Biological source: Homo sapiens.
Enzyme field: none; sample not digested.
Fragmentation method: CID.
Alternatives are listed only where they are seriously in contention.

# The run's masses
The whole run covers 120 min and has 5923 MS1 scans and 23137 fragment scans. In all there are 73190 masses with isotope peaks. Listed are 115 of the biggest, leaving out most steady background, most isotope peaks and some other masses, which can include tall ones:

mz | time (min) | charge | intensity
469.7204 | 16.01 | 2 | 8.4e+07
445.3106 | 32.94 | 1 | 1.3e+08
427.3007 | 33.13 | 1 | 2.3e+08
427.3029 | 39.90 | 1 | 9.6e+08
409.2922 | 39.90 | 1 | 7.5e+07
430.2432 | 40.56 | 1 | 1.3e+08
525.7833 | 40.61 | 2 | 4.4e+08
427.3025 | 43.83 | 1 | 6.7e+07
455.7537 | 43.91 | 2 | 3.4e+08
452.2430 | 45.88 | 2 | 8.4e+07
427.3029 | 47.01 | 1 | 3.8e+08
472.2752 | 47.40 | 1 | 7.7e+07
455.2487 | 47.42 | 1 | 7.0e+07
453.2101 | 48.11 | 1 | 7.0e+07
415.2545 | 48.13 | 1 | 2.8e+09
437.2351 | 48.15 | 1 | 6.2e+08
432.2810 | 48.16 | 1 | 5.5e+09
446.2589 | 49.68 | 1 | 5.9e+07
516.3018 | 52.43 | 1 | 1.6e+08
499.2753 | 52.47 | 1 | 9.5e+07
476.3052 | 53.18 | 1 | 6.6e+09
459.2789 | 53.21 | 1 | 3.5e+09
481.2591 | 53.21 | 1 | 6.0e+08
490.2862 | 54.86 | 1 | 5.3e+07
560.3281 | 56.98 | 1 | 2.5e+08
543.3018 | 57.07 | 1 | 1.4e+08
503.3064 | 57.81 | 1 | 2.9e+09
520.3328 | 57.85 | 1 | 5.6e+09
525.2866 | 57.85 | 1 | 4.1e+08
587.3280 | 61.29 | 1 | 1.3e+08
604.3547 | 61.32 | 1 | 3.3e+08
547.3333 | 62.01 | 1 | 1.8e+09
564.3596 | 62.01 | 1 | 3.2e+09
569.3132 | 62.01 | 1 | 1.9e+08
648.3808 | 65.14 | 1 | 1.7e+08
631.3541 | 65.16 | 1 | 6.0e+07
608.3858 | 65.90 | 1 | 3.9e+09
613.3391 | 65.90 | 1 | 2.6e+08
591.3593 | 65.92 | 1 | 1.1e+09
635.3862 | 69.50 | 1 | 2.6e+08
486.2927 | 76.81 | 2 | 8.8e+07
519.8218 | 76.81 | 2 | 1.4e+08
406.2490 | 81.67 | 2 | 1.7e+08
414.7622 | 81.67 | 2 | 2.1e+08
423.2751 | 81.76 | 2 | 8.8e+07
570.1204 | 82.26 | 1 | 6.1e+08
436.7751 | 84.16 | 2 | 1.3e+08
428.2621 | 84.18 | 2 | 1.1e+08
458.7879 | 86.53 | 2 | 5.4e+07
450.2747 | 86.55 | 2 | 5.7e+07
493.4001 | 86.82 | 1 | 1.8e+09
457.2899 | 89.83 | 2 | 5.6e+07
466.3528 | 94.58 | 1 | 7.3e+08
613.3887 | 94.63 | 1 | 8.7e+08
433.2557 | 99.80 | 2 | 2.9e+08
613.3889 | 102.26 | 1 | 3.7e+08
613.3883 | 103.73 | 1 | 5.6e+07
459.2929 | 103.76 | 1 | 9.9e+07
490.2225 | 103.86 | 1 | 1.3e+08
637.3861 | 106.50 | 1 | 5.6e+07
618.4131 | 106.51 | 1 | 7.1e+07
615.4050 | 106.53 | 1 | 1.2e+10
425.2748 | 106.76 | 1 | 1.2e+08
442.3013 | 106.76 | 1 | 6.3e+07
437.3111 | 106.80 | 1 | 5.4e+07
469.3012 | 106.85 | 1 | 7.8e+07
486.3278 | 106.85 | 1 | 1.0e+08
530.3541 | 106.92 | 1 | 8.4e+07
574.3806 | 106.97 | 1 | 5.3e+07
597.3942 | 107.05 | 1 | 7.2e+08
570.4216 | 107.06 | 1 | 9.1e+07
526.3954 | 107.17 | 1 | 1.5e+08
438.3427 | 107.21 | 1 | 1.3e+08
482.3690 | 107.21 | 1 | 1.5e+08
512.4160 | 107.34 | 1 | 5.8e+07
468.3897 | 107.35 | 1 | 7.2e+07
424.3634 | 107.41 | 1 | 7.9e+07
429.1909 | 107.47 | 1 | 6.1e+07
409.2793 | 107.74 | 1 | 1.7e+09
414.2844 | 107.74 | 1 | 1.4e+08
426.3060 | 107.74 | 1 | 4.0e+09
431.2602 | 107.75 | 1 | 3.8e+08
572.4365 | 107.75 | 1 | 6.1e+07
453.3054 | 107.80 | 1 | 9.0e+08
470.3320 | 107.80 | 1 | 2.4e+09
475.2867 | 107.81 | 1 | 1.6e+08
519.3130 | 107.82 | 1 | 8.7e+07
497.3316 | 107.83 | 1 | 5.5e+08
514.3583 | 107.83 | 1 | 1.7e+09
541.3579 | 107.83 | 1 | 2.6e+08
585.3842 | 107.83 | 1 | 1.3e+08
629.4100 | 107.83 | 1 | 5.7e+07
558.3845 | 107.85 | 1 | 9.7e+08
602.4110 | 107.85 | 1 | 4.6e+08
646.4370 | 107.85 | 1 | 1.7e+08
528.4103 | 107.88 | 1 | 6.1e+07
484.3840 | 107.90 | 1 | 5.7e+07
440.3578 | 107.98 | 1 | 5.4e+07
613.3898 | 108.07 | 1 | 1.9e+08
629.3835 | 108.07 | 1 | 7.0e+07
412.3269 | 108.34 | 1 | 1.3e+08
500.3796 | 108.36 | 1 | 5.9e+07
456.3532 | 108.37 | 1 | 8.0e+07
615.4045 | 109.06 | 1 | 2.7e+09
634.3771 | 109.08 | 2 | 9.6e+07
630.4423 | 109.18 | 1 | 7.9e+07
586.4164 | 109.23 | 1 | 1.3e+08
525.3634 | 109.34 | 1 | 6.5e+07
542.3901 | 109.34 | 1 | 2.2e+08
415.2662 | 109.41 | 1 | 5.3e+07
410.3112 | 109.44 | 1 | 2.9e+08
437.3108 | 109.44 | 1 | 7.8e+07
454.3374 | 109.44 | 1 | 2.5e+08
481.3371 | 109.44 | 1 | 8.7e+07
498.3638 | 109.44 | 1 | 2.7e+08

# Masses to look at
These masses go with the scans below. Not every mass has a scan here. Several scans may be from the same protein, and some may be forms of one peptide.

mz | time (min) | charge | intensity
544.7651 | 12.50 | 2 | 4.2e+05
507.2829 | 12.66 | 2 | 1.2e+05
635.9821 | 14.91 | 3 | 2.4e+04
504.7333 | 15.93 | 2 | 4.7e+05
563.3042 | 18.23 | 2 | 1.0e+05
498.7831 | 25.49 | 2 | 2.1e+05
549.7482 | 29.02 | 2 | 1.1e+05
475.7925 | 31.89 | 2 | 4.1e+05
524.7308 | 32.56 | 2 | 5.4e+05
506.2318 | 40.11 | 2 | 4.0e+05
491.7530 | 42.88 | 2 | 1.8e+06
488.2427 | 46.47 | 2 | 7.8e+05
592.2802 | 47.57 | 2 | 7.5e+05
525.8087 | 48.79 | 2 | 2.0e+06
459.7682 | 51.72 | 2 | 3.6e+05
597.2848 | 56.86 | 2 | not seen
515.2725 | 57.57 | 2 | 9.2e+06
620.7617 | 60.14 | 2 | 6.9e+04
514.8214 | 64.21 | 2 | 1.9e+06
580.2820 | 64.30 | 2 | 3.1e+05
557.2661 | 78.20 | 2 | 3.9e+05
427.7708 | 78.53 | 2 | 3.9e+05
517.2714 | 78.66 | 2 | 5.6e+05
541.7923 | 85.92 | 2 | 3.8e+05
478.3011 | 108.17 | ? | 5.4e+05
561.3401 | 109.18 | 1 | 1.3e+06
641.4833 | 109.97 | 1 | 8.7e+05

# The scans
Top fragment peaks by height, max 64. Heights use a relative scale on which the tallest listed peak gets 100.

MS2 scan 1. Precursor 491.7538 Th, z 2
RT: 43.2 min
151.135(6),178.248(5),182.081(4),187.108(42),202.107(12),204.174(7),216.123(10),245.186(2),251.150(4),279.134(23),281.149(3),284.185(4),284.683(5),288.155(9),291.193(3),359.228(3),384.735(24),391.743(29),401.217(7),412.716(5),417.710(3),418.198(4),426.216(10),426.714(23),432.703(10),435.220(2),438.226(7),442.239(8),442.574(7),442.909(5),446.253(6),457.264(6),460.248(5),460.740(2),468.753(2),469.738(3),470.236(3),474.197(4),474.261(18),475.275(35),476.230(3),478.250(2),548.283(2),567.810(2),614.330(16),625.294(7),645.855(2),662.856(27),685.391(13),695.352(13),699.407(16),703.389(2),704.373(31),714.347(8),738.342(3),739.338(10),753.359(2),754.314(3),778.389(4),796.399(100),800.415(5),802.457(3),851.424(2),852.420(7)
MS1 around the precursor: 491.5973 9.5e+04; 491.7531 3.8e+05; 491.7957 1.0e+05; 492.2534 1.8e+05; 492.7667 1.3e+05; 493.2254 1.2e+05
Shortlist:
- HLPAEFTPA - near certain
From: Hemoglobin subunit alpha (HBA1, P69905) (or a close relative)
Peak labels: 187.108 (y2), 251.150 (b2), 288.155 (y3), 435.220 (y4), 438.226 (b8-H2O^2+), 548.283 (b5), 695.352 (b6), 714.347 (y7-H2O), 778.389 (b7-H2O), 796.399 (b7)

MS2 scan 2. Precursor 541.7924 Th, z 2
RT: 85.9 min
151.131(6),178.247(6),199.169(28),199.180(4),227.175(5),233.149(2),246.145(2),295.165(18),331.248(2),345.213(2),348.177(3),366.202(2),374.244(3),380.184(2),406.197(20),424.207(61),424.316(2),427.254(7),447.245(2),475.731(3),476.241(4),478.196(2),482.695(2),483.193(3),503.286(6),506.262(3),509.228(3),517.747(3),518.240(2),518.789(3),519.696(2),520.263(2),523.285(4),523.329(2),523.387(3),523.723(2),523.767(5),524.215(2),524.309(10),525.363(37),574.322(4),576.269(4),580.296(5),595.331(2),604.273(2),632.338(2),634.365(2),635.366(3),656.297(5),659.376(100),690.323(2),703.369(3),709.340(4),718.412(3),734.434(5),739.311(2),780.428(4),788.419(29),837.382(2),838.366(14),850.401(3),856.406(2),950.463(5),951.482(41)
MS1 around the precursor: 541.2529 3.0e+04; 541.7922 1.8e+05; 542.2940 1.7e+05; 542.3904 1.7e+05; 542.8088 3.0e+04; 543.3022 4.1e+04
Shortlist:
- ILFEGVEYI - near certain
From: Dipeptidyl peptidase 8 (DPP8, Q6V1X1)
Peak labels: 199.180 (a2), 227.175 (b2), 295.165 (y2), 374.244 (b3), 406.197 (y3-H2O), 424.207 (y3), 503.286 (b4), 580.296 (y5), 659.376 (b6), 709.340 (y6), 788.419 (b7), 856.406 (y7), 951.482 (b8)
Likely co-fragmented peptide: ILAEFEM[+15.9949]TL, charge 2, m/z 541.78; its peaks: 233.149 (y2), 380.184 (y3), 427.254 (b4), 509.228 (y4), 574.322 (b5), 656.297 (y5), 703.369 (b6), 850.401 (b7)

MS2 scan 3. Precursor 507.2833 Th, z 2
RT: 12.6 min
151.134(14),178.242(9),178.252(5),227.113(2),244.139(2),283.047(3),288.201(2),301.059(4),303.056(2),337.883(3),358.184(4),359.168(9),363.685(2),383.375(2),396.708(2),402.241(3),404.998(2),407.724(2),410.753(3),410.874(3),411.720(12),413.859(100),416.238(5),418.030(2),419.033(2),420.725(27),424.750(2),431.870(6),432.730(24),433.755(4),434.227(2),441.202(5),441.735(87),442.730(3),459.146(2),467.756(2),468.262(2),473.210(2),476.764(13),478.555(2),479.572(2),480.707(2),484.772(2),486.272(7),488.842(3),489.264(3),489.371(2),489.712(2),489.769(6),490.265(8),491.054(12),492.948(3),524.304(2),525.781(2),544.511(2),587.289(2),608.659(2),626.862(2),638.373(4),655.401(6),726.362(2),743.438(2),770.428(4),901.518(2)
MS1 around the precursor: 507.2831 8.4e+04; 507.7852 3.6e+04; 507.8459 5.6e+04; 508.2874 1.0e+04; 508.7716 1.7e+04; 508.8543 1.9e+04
Shortlist:
- SRDNPRRL - near certain
From: Protein arginine N-methyltransferase 6 (PRMT6, Q96LA8)
Peak labels: 227.113 (b2-NH3), 244.139 (b2), 288.201 (y2), 359.168 (b3), 363.685 (b6^2+), 432.730 (b7-H2O^2+), 441.735 (b7^2+), 473.210 (b4), 524.304 (int. NPRR), 638.373 (y5-NH3), 655.401 (y5), 726.362 (b6), 770.428 (y6)

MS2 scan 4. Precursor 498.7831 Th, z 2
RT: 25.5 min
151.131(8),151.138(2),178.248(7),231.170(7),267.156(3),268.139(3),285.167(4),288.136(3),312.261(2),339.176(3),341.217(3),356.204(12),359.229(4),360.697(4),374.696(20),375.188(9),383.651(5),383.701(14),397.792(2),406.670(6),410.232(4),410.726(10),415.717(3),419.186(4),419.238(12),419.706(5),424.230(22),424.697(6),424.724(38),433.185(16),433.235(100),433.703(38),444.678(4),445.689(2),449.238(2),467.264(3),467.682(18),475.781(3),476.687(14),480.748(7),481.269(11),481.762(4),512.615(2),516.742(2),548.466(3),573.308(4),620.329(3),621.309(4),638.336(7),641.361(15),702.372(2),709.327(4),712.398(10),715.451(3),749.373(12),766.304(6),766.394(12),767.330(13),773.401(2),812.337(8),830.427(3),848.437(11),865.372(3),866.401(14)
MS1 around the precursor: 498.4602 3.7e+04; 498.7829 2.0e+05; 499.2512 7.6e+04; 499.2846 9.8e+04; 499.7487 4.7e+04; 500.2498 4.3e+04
Shortlist:
- QRAPGQQVL - near certain
From: Zinc finger and SCAN domain-containing protein 32 (ZSCAN32, Q9NX65)
Peak labels: 231.170 (y2), 267.156 (b2-H2O), 268.139 (b2-NH3), 285.167 (b2), 339.176 (b3-NH3), 341.217 (y3-H2O), 356.204 (b3), 359.229 (y3), 374.696 (b7-H2O^2+), 375.188 (b7-NH3^2+), 383.701 (b7^2+), 424.230 (b8-H2O^2+), 424.724 (b8-NH3^2+), 433.235 (b8^2+), 620.329 (b6-H2O), 621.309 (b6-NH3), 638.336 (b6), 641.361 (y6), 712.398 (y7), 749.373 (b7-NH3), 766.394 (b7), 848.437 (b8-NH3)

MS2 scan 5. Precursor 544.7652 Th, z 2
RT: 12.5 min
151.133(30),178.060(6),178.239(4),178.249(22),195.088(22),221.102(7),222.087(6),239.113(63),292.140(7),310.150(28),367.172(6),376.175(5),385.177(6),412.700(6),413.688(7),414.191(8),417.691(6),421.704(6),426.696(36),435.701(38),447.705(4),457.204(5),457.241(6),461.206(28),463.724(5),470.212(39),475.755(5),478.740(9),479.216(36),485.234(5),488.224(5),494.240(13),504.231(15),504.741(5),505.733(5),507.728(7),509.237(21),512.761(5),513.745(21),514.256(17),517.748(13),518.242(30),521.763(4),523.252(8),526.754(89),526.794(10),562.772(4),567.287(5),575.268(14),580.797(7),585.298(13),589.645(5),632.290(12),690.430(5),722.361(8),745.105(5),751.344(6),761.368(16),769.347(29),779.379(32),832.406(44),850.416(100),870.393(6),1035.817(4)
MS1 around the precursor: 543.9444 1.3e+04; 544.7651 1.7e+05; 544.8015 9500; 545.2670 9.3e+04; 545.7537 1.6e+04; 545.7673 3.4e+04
Shortlist:
- THAGHAGHTSL - near certain
From: ATP-dependent RNA helicase DHX15 (DHX15, O43143)
Peak labels: 195.088 (int. GH), 221.102 (b2-H2O), 239.113 (b2), 292.140 (b3-H2O), 310.150 (b3), 367.172 (b4), 376.175 (b8-H2O^2+), 385.177 (b8^2+), 426.696 (b9-H2O^2+), 435.701 (b9^2+), 457.241 (y4), 470.212 (b10-H2O^2+), 479.216 (b10^2+), 485.234 (y10-H2O^2+), 494.240 (y10^2+), 504.231 (b5), 514.256 (y5), 567.287 (y6-H2O), 575.268 (b6), 585.298 (y6), 632.290 (b7), 722.361 (y7), 751.344 (b8-H2O), 761.368 (y8-H2O), 769.347 (b8), 779.379 (y8), 832.406 (y9-H2O), 850.416 (y9), 870.393 (b9)

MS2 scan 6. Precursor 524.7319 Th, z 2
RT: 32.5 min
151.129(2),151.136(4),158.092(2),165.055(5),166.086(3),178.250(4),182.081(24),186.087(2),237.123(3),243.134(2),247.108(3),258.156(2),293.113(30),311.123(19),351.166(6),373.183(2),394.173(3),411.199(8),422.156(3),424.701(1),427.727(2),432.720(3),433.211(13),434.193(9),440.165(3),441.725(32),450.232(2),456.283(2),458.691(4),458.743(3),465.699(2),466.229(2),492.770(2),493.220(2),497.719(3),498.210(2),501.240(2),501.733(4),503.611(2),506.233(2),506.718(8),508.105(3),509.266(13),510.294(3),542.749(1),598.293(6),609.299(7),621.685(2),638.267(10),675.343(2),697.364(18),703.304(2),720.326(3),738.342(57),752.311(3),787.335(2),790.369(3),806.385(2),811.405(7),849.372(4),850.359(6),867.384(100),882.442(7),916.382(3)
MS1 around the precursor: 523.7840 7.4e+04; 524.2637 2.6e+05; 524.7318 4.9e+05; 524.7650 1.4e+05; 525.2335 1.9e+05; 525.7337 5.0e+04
Shortlist:
- QPANPTEEY - near certain
From: Mediator of RNA polymerase II transcription subunit 21 (MED21, Q13503)
Peak labels: 158.092 (int. AN-CO), 182.081 (y1), 186.087 (int. AN), 293.113 (y2-H2O), 311.123 (y2), 394.173 (b4-NH3), 411.199 (b4), 422.156 (y3-H2O), 440.165 (y3), 609.299 (b6), 638.267 (y5), 720.326 (b7-H2O), 738.342 (b7), 752.311 (y6), 849.372 (b8-H2O), 850.359 (b8-NH3), 867.384 (b8)
Likely co-fragmented peptide: TRDPQVNAF, charge 2, m/z 524.26; its peaks: 166.086 (y1), 237.123 (y2), 258.156 (b2), 351.166 (y3), 373.183 (b3), 450.232 (y4), 598.293 (b5), 675.343 (y6), 697.364 (b6), 790.369 (y7), 811.405 (b7), 882.442 (b8)

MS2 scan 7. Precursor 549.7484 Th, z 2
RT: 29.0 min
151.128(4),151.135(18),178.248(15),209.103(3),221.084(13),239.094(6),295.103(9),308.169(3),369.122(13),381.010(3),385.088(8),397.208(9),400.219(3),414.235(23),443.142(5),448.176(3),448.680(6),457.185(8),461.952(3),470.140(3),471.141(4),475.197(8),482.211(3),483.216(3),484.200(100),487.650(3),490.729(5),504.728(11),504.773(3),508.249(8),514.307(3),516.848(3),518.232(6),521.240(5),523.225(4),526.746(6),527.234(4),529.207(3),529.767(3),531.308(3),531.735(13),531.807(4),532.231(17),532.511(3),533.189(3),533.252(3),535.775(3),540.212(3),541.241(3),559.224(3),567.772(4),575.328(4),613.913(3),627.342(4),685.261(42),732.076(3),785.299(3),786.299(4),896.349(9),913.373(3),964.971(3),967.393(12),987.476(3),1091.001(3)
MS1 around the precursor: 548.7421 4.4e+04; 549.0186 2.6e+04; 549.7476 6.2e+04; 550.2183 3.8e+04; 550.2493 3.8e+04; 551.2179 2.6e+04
Shortlist:
- AHVDDM[+15.9949]PNAL - near certain
From: Hemoglobin subunit alpha (HBA1, P69905) (or a close relative)
Peak labels: 209.103 (b2), 308.169 (b3), 397.208 (y4-NH3), 414.235 (y4), 448.680 (b8^2+), 475.197 (b9-H2O^2+), 484.200 (b9^2+), 541.241 (p-NH3^2+), 685.261 (b6), 896.349 (b8), 967.393 (b9)

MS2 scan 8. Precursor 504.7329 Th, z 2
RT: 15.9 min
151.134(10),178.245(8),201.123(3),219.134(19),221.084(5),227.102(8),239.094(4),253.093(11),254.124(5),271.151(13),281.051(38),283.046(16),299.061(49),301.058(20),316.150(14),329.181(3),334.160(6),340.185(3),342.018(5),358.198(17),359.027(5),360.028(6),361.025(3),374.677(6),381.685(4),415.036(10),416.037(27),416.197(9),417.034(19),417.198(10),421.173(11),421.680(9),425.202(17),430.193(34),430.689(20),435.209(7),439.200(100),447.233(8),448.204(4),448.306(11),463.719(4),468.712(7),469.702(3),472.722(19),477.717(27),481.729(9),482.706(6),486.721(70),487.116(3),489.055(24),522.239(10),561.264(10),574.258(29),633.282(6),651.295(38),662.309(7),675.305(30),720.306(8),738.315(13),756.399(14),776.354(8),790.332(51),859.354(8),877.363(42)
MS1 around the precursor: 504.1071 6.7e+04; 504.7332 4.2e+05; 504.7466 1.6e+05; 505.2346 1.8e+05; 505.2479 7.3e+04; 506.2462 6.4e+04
Shortlist:
- NRSESTDSL - near certain
From: Germinal-center associated nuclear protein (MCM3AP, O60318)
Peak labels: 201.123 (y2-H2O), 219.134 (y2), 254.124 (b2-NH3), 271.151 (b2), 316.150 (y3-H2O), 334.160 (y3), 417.198 (y4-H2O), 435.209 (y4), 439.200 (y8-NH3^2+), 522.239 (y5), 574.258 (b5), 675.305 (b6), 720.306 (y7-H2O), 738.315 (y7), 790.332 (b7), 859.354 (b8-H2O), 877.363 (b8)

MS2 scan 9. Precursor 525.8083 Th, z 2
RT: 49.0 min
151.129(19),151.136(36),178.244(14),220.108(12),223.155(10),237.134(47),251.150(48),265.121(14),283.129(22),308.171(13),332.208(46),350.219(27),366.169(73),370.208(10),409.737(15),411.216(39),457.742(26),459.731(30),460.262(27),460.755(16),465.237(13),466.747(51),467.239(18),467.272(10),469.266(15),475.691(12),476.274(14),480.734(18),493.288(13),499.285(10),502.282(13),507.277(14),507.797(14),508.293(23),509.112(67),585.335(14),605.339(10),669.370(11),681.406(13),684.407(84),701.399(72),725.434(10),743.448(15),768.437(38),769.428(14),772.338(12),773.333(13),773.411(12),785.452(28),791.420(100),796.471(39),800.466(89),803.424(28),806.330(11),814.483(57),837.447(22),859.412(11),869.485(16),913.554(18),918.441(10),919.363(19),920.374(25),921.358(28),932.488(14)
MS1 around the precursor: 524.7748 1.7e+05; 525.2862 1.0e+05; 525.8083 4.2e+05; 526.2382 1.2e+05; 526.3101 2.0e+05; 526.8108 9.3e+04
Shortlist:
- HLVPASWKL - near certain
From: Tyrosine-protein kinase JAK3 (JAK3, P52333)
Peak labels: 223.155 (a2), 251.150 (b2), 332.208 (b3-H2O), 350.219 (b3), 460.262 (b8^2+), 605.339 (b6), 701.399 (y6), 773.411 (b7-H2O), 791.420 (b7), 800.466 (y7), 913.554 (y8)
Likely co-fragmented peptide: VHAFLIHTL, charge 2, m/z 525.81; its peaks: 237.134 (b2), 308.171 (b3), 370.208 (y3), 681.406 (b6), 743.448 (y6), 814.483 (y7)

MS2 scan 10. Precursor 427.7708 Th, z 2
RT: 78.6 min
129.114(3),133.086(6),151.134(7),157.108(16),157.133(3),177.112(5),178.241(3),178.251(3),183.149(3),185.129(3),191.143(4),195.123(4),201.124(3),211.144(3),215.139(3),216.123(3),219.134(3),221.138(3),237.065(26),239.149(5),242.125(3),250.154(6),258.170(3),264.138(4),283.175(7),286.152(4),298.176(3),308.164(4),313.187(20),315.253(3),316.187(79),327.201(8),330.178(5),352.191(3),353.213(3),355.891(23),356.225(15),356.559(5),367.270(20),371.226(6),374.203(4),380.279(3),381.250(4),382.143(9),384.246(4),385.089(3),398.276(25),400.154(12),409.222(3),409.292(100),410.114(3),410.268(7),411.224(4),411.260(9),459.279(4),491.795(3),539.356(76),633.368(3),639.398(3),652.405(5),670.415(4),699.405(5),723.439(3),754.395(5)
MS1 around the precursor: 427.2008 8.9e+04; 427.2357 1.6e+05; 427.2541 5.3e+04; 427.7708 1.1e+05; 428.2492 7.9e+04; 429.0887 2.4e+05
Shortlist:
- IAQILPSL - likely
Peak labels: 157.133 (a2), 185.129 (b2), 201.124 (y2-H2O), 219.134 (y2), 298.176 (y3-H2O), 313.187 (b3), 316.187 (y3), 411.260 (y4-H2O), 539.356 (b5), 652.405 (y6-H2O), 670.415 (y6), 723.439 (b7)

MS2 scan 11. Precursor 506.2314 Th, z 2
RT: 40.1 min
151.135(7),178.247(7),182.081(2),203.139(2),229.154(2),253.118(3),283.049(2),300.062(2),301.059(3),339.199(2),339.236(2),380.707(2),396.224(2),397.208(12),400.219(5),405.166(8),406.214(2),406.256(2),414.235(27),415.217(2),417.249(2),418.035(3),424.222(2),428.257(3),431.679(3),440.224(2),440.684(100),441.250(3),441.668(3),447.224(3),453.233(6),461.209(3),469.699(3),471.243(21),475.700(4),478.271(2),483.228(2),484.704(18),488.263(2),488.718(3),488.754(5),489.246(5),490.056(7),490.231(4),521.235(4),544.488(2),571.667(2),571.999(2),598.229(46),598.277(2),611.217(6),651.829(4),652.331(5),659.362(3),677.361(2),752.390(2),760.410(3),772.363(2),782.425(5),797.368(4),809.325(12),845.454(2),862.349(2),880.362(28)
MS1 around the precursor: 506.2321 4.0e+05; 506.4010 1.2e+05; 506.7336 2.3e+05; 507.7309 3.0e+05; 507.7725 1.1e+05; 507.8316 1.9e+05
Against scan 7, the neutral mass is about 87.03 Da lighter. Shared peaks include scan 7's y4. Moved by the same mass, divided by the ion's charge: that scan's b6 to 598.229 (b5 here), b8 to 809.325 (b7 here), b8^2+ to 405.166 (b7^2+ here), b9 to 880.362 (b8 here), b9^2+ to 440.684 (b8^2+ here).
Shortlist:
- HVDDMPNAL - very likely
From: Hemoglobin subunit alpha (HBA1, P69905) (or a close relative)
Peak labels: 203.139 (y2), 396.224 (y4-H2O), 397.208 (y4-NH3), 405.166 (b7^2+), 414.235 (y4), 431.679 (b8-H2O^2+), 440.684 (b8^2+), 598.229 (b5), 809.325 (b7), 862.349 (b8-H2O), 880.362 (b8)

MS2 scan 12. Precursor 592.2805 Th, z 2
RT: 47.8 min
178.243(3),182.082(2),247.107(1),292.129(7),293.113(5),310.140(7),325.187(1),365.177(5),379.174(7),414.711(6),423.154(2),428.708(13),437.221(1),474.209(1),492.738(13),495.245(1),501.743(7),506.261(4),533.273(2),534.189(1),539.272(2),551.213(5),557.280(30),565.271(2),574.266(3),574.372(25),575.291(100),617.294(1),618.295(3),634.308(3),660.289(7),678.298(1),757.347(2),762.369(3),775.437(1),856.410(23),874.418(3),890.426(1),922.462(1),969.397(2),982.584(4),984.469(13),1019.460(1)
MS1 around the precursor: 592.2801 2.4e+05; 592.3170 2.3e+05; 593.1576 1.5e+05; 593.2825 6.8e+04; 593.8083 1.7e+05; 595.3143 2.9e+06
Shortlist:
- EPQHWPVQY - very likely
From: Melanoma-associated antigen F1 (MAGEF1, Q9HAY2)
Peak labels: 182.082 (y1), 292.129 (y2-H2O), 293.113 (y2-NH3), 310.140 (y2), 325.187 (int. PVQ), 379.174 (b6-H2O^2+), 428.708 (b7-H2O^2+), 474.209 (b4-H2O), 492.738 (b8-H2O^2+), 501.743 (b8^2+), 506.261 (y4), 660.289 (b5-H2O), 678.298 (b5), 757.347 (b6-H2O), 856.410 (b7-H2O), 874.418 (b7), 984.469 (b8-H2O)

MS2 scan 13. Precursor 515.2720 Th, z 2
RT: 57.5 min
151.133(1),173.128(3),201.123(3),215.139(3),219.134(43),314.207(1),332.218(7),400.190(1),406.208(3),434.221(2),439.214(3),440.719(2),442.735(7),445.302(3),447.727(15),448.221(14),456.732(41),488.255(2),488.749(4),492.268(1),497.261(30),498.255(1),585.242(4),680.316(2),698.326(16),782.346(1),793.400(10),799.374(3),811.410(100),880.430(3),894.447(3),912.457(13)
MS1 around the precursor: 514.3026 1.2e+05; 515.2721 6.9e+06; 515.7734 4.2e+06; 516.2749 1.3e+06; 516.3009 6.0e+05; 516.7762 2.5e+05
Shortlist:
- EHGNFLITV - near certain
From: Splicing factor 3B subunit 3 (SF3B3, Q15393)
Peak labels: 201.123 (y2-H2O), 215.139 (int. IT), 219.134 (y2), 314.207 (y3-H2O), 332.218 (y3), 406.208 (b7^2+), 445.302 (y4), 447.727 (b8-H2O^2+), 448.221 (b8-NH3^2+), 456.732 (b8^2+), 585.242 (b5), 680.316 (b6-H2O), 698.326 (b6), 793.400 (b7-H2O), 811.410 (b7), 894.447 (b8-H2O), 912.457 (b8)

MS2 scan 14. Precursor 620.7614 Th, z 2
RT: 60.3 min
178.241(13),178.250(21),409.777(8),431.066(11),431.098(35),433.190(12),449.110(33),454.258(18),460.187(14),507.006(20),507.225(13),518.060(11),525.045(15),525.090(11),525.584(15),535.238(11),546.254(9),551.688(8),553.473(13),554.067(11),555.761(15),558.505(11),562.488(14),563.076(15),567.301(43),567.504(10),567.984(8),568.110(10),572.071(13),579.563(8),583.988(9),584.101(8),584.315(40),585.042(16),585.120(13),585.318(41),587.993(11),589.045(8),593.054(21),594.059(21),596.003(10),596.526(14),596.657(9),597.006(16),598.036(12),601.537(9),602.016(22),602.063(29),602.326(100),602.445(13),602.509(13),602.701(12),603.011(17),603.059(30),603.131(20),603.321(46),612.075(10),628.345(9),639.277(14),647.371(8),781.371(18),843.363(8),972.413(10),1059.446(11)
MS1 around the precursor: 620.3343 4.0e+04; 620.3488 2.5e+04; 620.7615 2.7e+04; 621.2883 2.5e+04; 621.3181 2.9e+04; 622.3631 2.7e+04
Shortlist:
- SPYYQGFESY - very likely
From: Zinc finger protein 609 (ZNF609, O15014)
Peak labels: 639.277 (b5), 843.363 (b7), 972.413 (b8), 1059.446 (b9)

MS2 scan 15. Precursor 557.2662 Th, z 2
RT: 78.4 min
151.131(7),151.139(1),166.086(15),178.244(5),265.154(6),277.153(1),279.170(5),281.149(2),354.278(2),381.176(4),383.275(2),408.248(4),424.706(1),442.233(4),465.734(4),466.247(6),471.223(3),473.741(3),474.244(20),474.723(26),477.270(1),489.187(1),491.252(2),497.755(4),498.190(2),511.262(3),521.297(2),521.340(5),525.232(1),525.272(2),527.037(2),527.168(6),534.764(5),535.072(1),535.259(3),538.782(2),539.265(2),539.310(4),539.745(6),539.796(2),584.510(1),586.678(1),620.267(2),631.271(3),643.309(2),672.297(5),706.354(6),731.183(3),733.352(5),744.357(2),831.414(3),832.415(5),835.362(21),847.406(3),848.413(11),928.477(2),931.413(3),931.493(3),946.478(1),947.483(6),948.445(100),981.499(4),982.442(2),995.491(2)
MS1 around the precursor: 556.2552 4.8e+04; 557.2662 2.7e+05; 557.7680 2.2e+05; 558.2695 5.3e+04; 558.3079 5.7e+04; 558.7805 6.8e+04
Shortlist:
- FPPESNYLF - near certain
From: Serine/threonine-protein phosphatase PP1-alpha catalytic subunit (PPP1CA, P62136) (or a close relative)
Peak labels: 166.086 (y1), 277.153 (int. YL), 279.170 (y2), 442.233 (y3), 471.223 (b4), 525.232 (int. PPESN), 643.309 (y5), 672.297 (b6), 835.362 (b7), 931.413 (b8-NH3), 948.445 (b8)

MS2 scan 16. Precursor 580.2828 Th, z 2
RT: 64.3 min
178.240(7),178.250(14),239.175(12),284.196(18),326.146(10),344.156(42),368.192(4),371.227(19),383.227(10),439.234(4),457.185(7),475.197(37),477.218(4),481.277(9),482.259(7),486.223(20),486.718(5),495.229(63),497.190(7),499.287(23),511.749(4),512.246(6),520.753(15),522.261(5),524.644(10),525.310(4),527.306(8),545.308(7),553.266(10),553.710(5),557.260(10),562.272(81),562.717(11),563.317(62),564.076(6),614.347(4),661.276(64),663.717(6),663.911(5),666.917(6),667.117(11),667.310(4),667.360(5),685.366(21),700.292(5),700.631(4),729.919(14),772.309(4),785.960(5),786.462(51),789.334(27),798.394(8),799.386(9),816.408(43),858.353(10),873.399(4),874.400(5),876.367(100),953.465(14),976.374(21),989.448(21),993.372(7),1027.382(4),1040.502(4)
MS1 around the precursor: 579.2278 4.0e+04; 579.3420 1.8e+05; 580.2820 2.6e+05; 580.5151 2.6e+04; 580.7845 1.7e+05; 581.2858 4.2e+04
Shortlist:
- GLLSQWMHST - near certain
From: Dedicator of cytokinesis protein 10 (DOCK10, Q96BY6)
Peak labels: 284.196 (b3), 326.146 (y3-H2O), 344.156 (y3), 371.227 (b4), 457.185 (y4-H2O), 475.197 (y4), 481.277 (b5-H2O), 482.259 (b5-NH3), 486.223 (y8-H2O^2+), 486.718 (y8-NH3^2+), 495.229 (y8^2+), 499.287 (b5), 511.749 (b9-H2O^2+), 520.753 (b9^2+), 661.276 (y5), 667.360 (b6-H2O), 685.366 (b6), 772.309 (y6-NH3), 789.334 (y6), 798.394 (b7-H2O), 799.386 (b7-NH3), 816.408 (b7), 858.353 (y7-H2O), 876.367 (y7), 953.465 (b8), 989.448 (y8), 1040.502 (b9)

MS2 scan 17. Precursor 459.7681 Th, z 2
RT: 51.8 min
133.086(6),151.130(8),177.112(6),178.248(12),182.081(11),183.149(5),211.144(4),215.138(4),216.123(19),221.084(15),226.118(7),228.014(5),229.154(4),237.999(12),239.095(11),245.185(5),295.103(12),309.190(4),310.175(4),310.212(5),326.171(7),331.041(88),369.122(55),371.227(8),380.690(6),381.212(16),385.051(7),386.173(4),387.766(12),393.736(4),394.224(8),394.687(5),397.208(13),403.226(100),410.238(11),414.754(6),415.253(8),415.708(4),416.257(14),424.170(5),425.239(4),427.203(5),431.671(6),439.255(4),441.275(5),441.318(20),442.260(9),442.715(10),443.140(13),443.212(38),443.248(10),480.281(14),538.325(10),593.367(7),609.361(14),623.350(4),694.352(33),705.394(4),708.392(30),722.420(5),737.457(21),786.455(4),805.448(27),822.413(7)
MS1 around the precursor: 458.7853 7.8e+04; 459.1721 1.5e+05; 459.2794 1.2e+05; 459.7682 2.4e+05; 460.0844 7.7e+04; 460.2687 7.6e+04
Shortlist:
- LPDLVAKY - near certain
From: Death-associated protein kinase 1 (DAPK1, P53355)
Peak labels: 182.081 (y1), 183.149 (a2), 211.144 (b2), 310.175 (y2), 326.171 (b3), 381.212 (y3), 394.224 (y7-H2O^2+), 403.226 (y7^2+), 425.239 (int. PDLV), 439.255 (b4), 480.281 (y4), 538.325 (b5), 593.367 (y5), 609.361 (b6), 708.392 (y6), 737.457 (b7), 805.448 (y7)

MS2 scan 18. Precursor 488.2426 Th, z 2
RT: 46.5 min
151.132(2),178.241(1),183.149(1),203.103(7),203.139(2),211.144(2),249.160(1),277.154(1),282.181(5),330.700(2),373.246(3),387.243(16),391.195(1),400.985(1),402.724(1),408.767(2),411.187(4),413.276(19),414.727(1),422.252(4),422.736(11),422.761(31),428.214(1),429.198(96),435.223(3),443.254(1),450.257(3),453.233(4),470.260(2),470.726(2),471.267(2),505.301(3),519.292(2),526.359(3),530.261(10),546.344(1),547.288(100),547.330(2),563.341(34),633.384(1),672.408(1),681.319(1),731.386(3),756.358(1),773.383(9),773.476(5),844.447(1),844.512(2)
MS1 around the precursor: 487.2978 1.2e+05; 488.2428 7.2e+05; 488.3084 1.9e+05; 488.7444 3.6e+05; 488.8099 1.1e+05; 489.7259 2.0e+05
Shortlist:
- YLNGVPEPS - near certain
From: KH domain-containing, RNA-binding, signal transduction-associated protein 1 (KHDRBS1, Q07666)
Peak labels: 203.103 (y2), 249.160 (a2), 277.154 (b2), 391.195 (b3), 411.187 (y4-H2O), 429.198 (y4), 519.292 (a5), 530.261 (b5-NH3), 547.288 (b5), 681.319 (y7-H2O), 756.358 (b7-NH3), 773.383 (b7)
Likely co-fragmented peptide: RGHVLPLAL, charge 2, m/z 488.31; its peaks: 203.139 (y2), 413.276 (y4), 450.257 (b4), 526.359 (y5), 563.341 (b5), 773.476 (b7), 844.512 (b8)

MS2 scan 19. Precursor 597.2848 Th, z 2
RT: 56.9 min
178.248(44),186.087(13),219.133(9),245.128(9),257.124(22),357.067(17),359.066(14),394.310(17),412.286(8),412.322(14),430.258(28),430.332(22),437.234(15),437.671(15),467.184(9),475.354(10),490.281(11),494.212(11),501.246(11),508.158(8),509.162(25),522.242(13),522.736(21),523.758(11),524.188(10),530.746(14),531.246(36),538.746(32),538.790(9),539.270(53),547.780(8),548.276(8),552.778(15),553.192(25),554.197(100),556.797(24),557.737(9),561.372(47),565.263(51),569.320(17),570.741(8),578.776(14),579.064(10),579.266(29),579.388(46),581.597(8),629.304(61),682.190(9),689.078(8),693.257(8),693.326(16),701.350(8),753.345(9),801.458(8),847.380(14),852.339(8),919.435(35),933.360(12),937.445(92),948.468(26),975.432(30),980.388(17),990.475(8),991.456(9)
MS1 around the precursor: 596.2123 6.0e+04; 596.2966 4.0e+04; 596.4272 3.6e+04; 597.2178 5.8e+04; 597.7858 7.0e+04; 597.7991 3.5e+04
Shortlist:
- NAAPFQSMQTV - near certain
From: Caprin-1 (CAPRIN1, Q14444)
Peak labels: 186.087 (b2), 219.133 (y2), 257.124 (b3), 501.246 (b5), 565.263 (y5), 629.304 (b6), 693.326 (y6), 847.380 (b8), 919.435 (y8-H2O), 937.445 (y8), 975.432 (b9), 990.475 (y9-H2O), 991.456 (y9-NH3)

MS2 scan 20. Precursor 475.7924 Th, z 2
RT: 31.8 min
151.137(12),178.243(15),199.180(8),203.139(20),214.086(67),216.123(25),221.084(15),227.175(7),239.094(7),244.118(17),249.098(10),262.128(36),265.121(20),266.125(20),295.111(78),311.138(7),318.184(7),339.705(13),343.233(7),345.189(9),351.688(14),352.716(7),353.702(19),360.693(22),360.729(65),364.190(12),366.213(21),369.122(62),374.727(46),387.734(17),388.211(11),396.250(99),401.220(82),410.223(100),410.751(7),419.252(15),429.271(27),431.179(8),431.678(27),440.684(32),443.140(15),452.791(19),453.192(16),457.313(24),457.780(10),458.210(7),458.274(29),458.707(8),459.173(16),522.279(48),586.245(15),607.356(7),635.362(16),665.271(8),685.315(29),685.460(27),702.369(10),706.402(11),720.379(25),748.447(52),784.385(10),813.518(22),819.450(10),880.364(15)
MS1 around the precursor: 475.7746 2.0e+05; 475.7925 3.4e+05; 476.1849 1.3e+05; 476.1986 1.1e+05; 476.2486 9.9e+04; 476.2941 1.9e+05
Shortlist:
- HQKQLLAL - toss-up
- HQKQLIAL - toss-up
I/L variants: identical fragment masses.
From: Serine/threonine-protein kinase TAO2 (TAOK2, Q9UL54) (or a close relative)
Peak labels for the leading candidate: 203.139 (y2), 249.098 (b2-NH3), 266.125 (b2), 318.184 (b5^2+), 343.233 (y6^2+), 366.213 (b6-NH3^2+), 374.727 (b6^2+), 522.279 (b4), 635.362 (b5), 685.460 (y6), 748.447 (b6), 813.518 (y7)

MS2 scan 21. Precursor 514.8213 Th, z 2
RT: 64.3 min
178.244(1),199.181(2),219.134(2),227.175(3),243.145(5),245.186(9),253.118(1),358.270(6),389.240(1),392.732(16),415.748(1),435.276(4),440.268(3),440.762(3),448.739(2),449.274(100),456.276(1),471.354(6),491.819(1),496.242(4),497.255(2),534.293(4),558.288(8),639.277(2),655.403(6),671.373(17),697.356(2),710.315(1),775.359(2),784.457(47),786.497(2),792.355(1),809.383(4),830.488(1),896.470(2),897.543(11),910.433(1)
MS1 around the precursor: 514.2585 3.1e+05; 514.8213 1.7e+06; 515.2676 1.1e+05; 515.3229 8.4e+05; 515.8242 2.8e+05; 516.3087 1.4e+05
Shortlist:
- NKTDVILIL - near certain
From: Death-associated protein kinase 1 (DAPK1, P53355)
Peak labels: 227.175 (y2-H2O), 243.145 (b2), 245.186 (y2), 358.270 (y3), 392.732 (b7^2+), 440.268 (b8-H2O^2+), 440.762 (b8-NH3^2+), 449.274 (b8^2+), 471.354 (y4), 558.288 (b5), 671.373 (b6), 784.457 (b7), 786.497 (y7), 897.543 (b8)

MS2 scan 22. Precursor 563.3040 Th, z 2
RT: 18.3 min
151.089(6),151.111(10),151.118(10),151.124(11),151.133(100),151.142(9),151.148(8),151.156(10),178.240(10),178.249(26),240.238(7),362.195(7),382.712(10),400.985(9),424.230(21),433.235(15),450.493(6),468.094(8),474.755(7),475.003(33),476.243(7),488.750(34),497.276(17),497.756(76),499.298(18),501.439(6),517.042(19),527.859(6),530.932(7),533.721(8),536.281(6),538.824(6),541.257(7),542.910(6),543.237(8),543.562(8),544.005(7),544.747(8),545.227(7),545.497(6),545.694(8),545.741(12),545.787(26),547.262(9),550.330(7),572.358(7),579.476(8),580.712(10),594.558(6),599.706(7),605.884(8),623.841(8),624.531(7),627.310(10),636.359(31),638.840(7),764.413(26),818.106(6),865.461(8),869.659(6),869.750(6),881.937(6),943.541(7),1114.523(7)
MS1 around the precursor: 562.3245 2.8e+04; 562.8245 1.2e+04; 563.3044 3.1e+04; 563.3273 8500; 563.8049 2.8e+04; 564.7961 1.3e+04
Shortlist:
- TRLQHQTEL - near certain
From: Serine/threonine-protein kinase TAO2 (TAOK2, Q9UL54)
Peak labels: 362.195 (y3), 382.712 (b6^2+), 424.230 (b7-H2O^2+), 433.235 (b7^2+), 488.750 (b8-H2O^2+), 497.756 (b8^2+), 499.298 (b4), 627.310 (y5), 636.359 (b5), 764.413 (b6), 865.461 (b7)

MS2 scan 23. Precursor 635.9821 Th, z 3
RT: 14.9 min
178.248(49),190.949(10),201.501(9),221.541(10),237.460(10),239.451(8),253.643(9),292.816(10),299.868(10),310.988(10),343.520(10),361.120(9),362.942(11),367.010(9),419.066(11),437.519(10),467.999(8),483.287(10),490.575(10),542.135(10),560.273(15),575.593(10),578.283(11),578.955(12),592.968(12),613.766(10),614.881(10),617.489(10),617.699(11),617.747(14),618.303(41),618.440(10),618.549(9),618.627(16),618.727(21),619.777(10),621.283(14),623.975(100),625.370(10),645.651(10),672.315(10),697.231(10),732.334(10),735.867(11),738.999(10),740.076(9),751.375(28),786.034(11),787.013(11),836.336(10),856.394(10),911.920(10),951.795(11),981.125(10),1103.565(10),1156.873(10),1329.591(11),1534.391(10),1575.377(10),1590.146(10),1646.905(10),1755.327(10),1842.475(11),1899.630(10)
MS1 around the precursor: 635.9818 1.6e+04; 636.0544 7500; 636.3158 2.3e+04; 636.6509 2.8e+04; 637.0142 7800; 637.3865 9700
Shortlist: unidentified

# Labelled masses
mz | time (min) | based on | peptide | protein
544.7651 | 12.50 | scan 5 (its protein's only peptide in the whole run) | THAGHAGHTSL | DHX15 (rests on one peptide)
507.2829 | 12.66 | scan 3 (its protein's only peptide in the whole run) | SRDNPRRL | PRMT6 (rests on one peptide)
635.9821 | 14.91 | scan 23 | unknown | -
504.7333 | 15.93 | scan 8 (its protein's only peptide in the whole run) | NRSESTDSL | MCM3AP (rests on one peptide)
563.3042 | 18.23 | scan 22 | TRLQHQTEL | TAOK2
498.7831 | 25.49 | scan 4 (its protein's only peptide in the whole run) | QRAPGQQVL | ZSCAN32 (rests on one peptide)
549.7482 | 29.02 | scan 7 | AHVDDM[+15.9949]PNAL | HBA1 (or a close relative)
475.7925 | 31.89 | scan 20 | HQKQLLAL (I or L uncertain) | TAOK2 (or a close relative)
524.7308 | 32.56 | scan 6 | QPANPTEEY | MED21
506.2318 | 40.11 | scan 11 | HVDDMPNAL | HBA1 (or a close relative)
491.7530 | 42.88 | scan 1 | HLPAEFTPA | HBA1 (or a close relative)
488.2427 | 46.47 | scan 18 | YLNGVPEPS | KHDRBS1
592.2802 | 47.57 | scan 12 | EPQHWPVQY | MAGEF1
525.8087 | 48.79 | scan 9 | HLVPASWKL | JAK3
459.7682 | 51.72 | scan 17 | LPDLVAKY | DAPK1
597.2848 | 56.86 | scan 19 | NAAPFQSMQTV | CAPRIN1
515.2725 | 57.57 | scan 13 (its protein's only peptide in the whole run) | EHGNFLITV | SF3B3 (rests on one peptide)
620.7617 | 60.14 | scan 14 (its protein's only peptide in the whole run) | SPYYQGFESY | ZNF609 (rests on one peptide)
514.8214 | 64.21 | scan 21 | NKTDVILIL | DAPK1
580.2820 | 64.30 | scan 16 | GLLSQWMHST | DOCK10
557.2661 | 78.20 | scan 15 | FPPESNYLF | PPP1CA (or a close relative)
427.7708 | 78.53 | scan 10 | IAQILPSL (uncertain) | -
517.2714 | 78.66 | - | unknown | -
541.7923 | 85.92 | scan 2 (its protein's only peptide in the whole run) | ILFEGVEYI | DPP8 (rests on one peptide)
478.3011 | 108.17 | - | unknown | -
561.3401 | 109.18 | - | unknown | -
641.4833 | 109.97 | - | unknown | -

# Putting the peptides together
- Scans 1, 7 and 11: 3 peptides of Hemoglobin subunit alpha (HBA1, P69905). These scans cover residues 72-81 and 113-121 of its 142 residues.
- Scans 17 and 21: 2 peptides of Death-associated protein kinase 1 (DAPK1, P53355). These scans cover residues 85-93 and 1336-1343 of its 1430 residues.
- Scans 20 and 22: 2 peptides of Serine/threonine-protein kinase TAO2 (TAOK2, Q9UL54). These scans cover residues 502-509 and 706-714 of its 1235 residues. 1 of the peptides could also come from a close relative.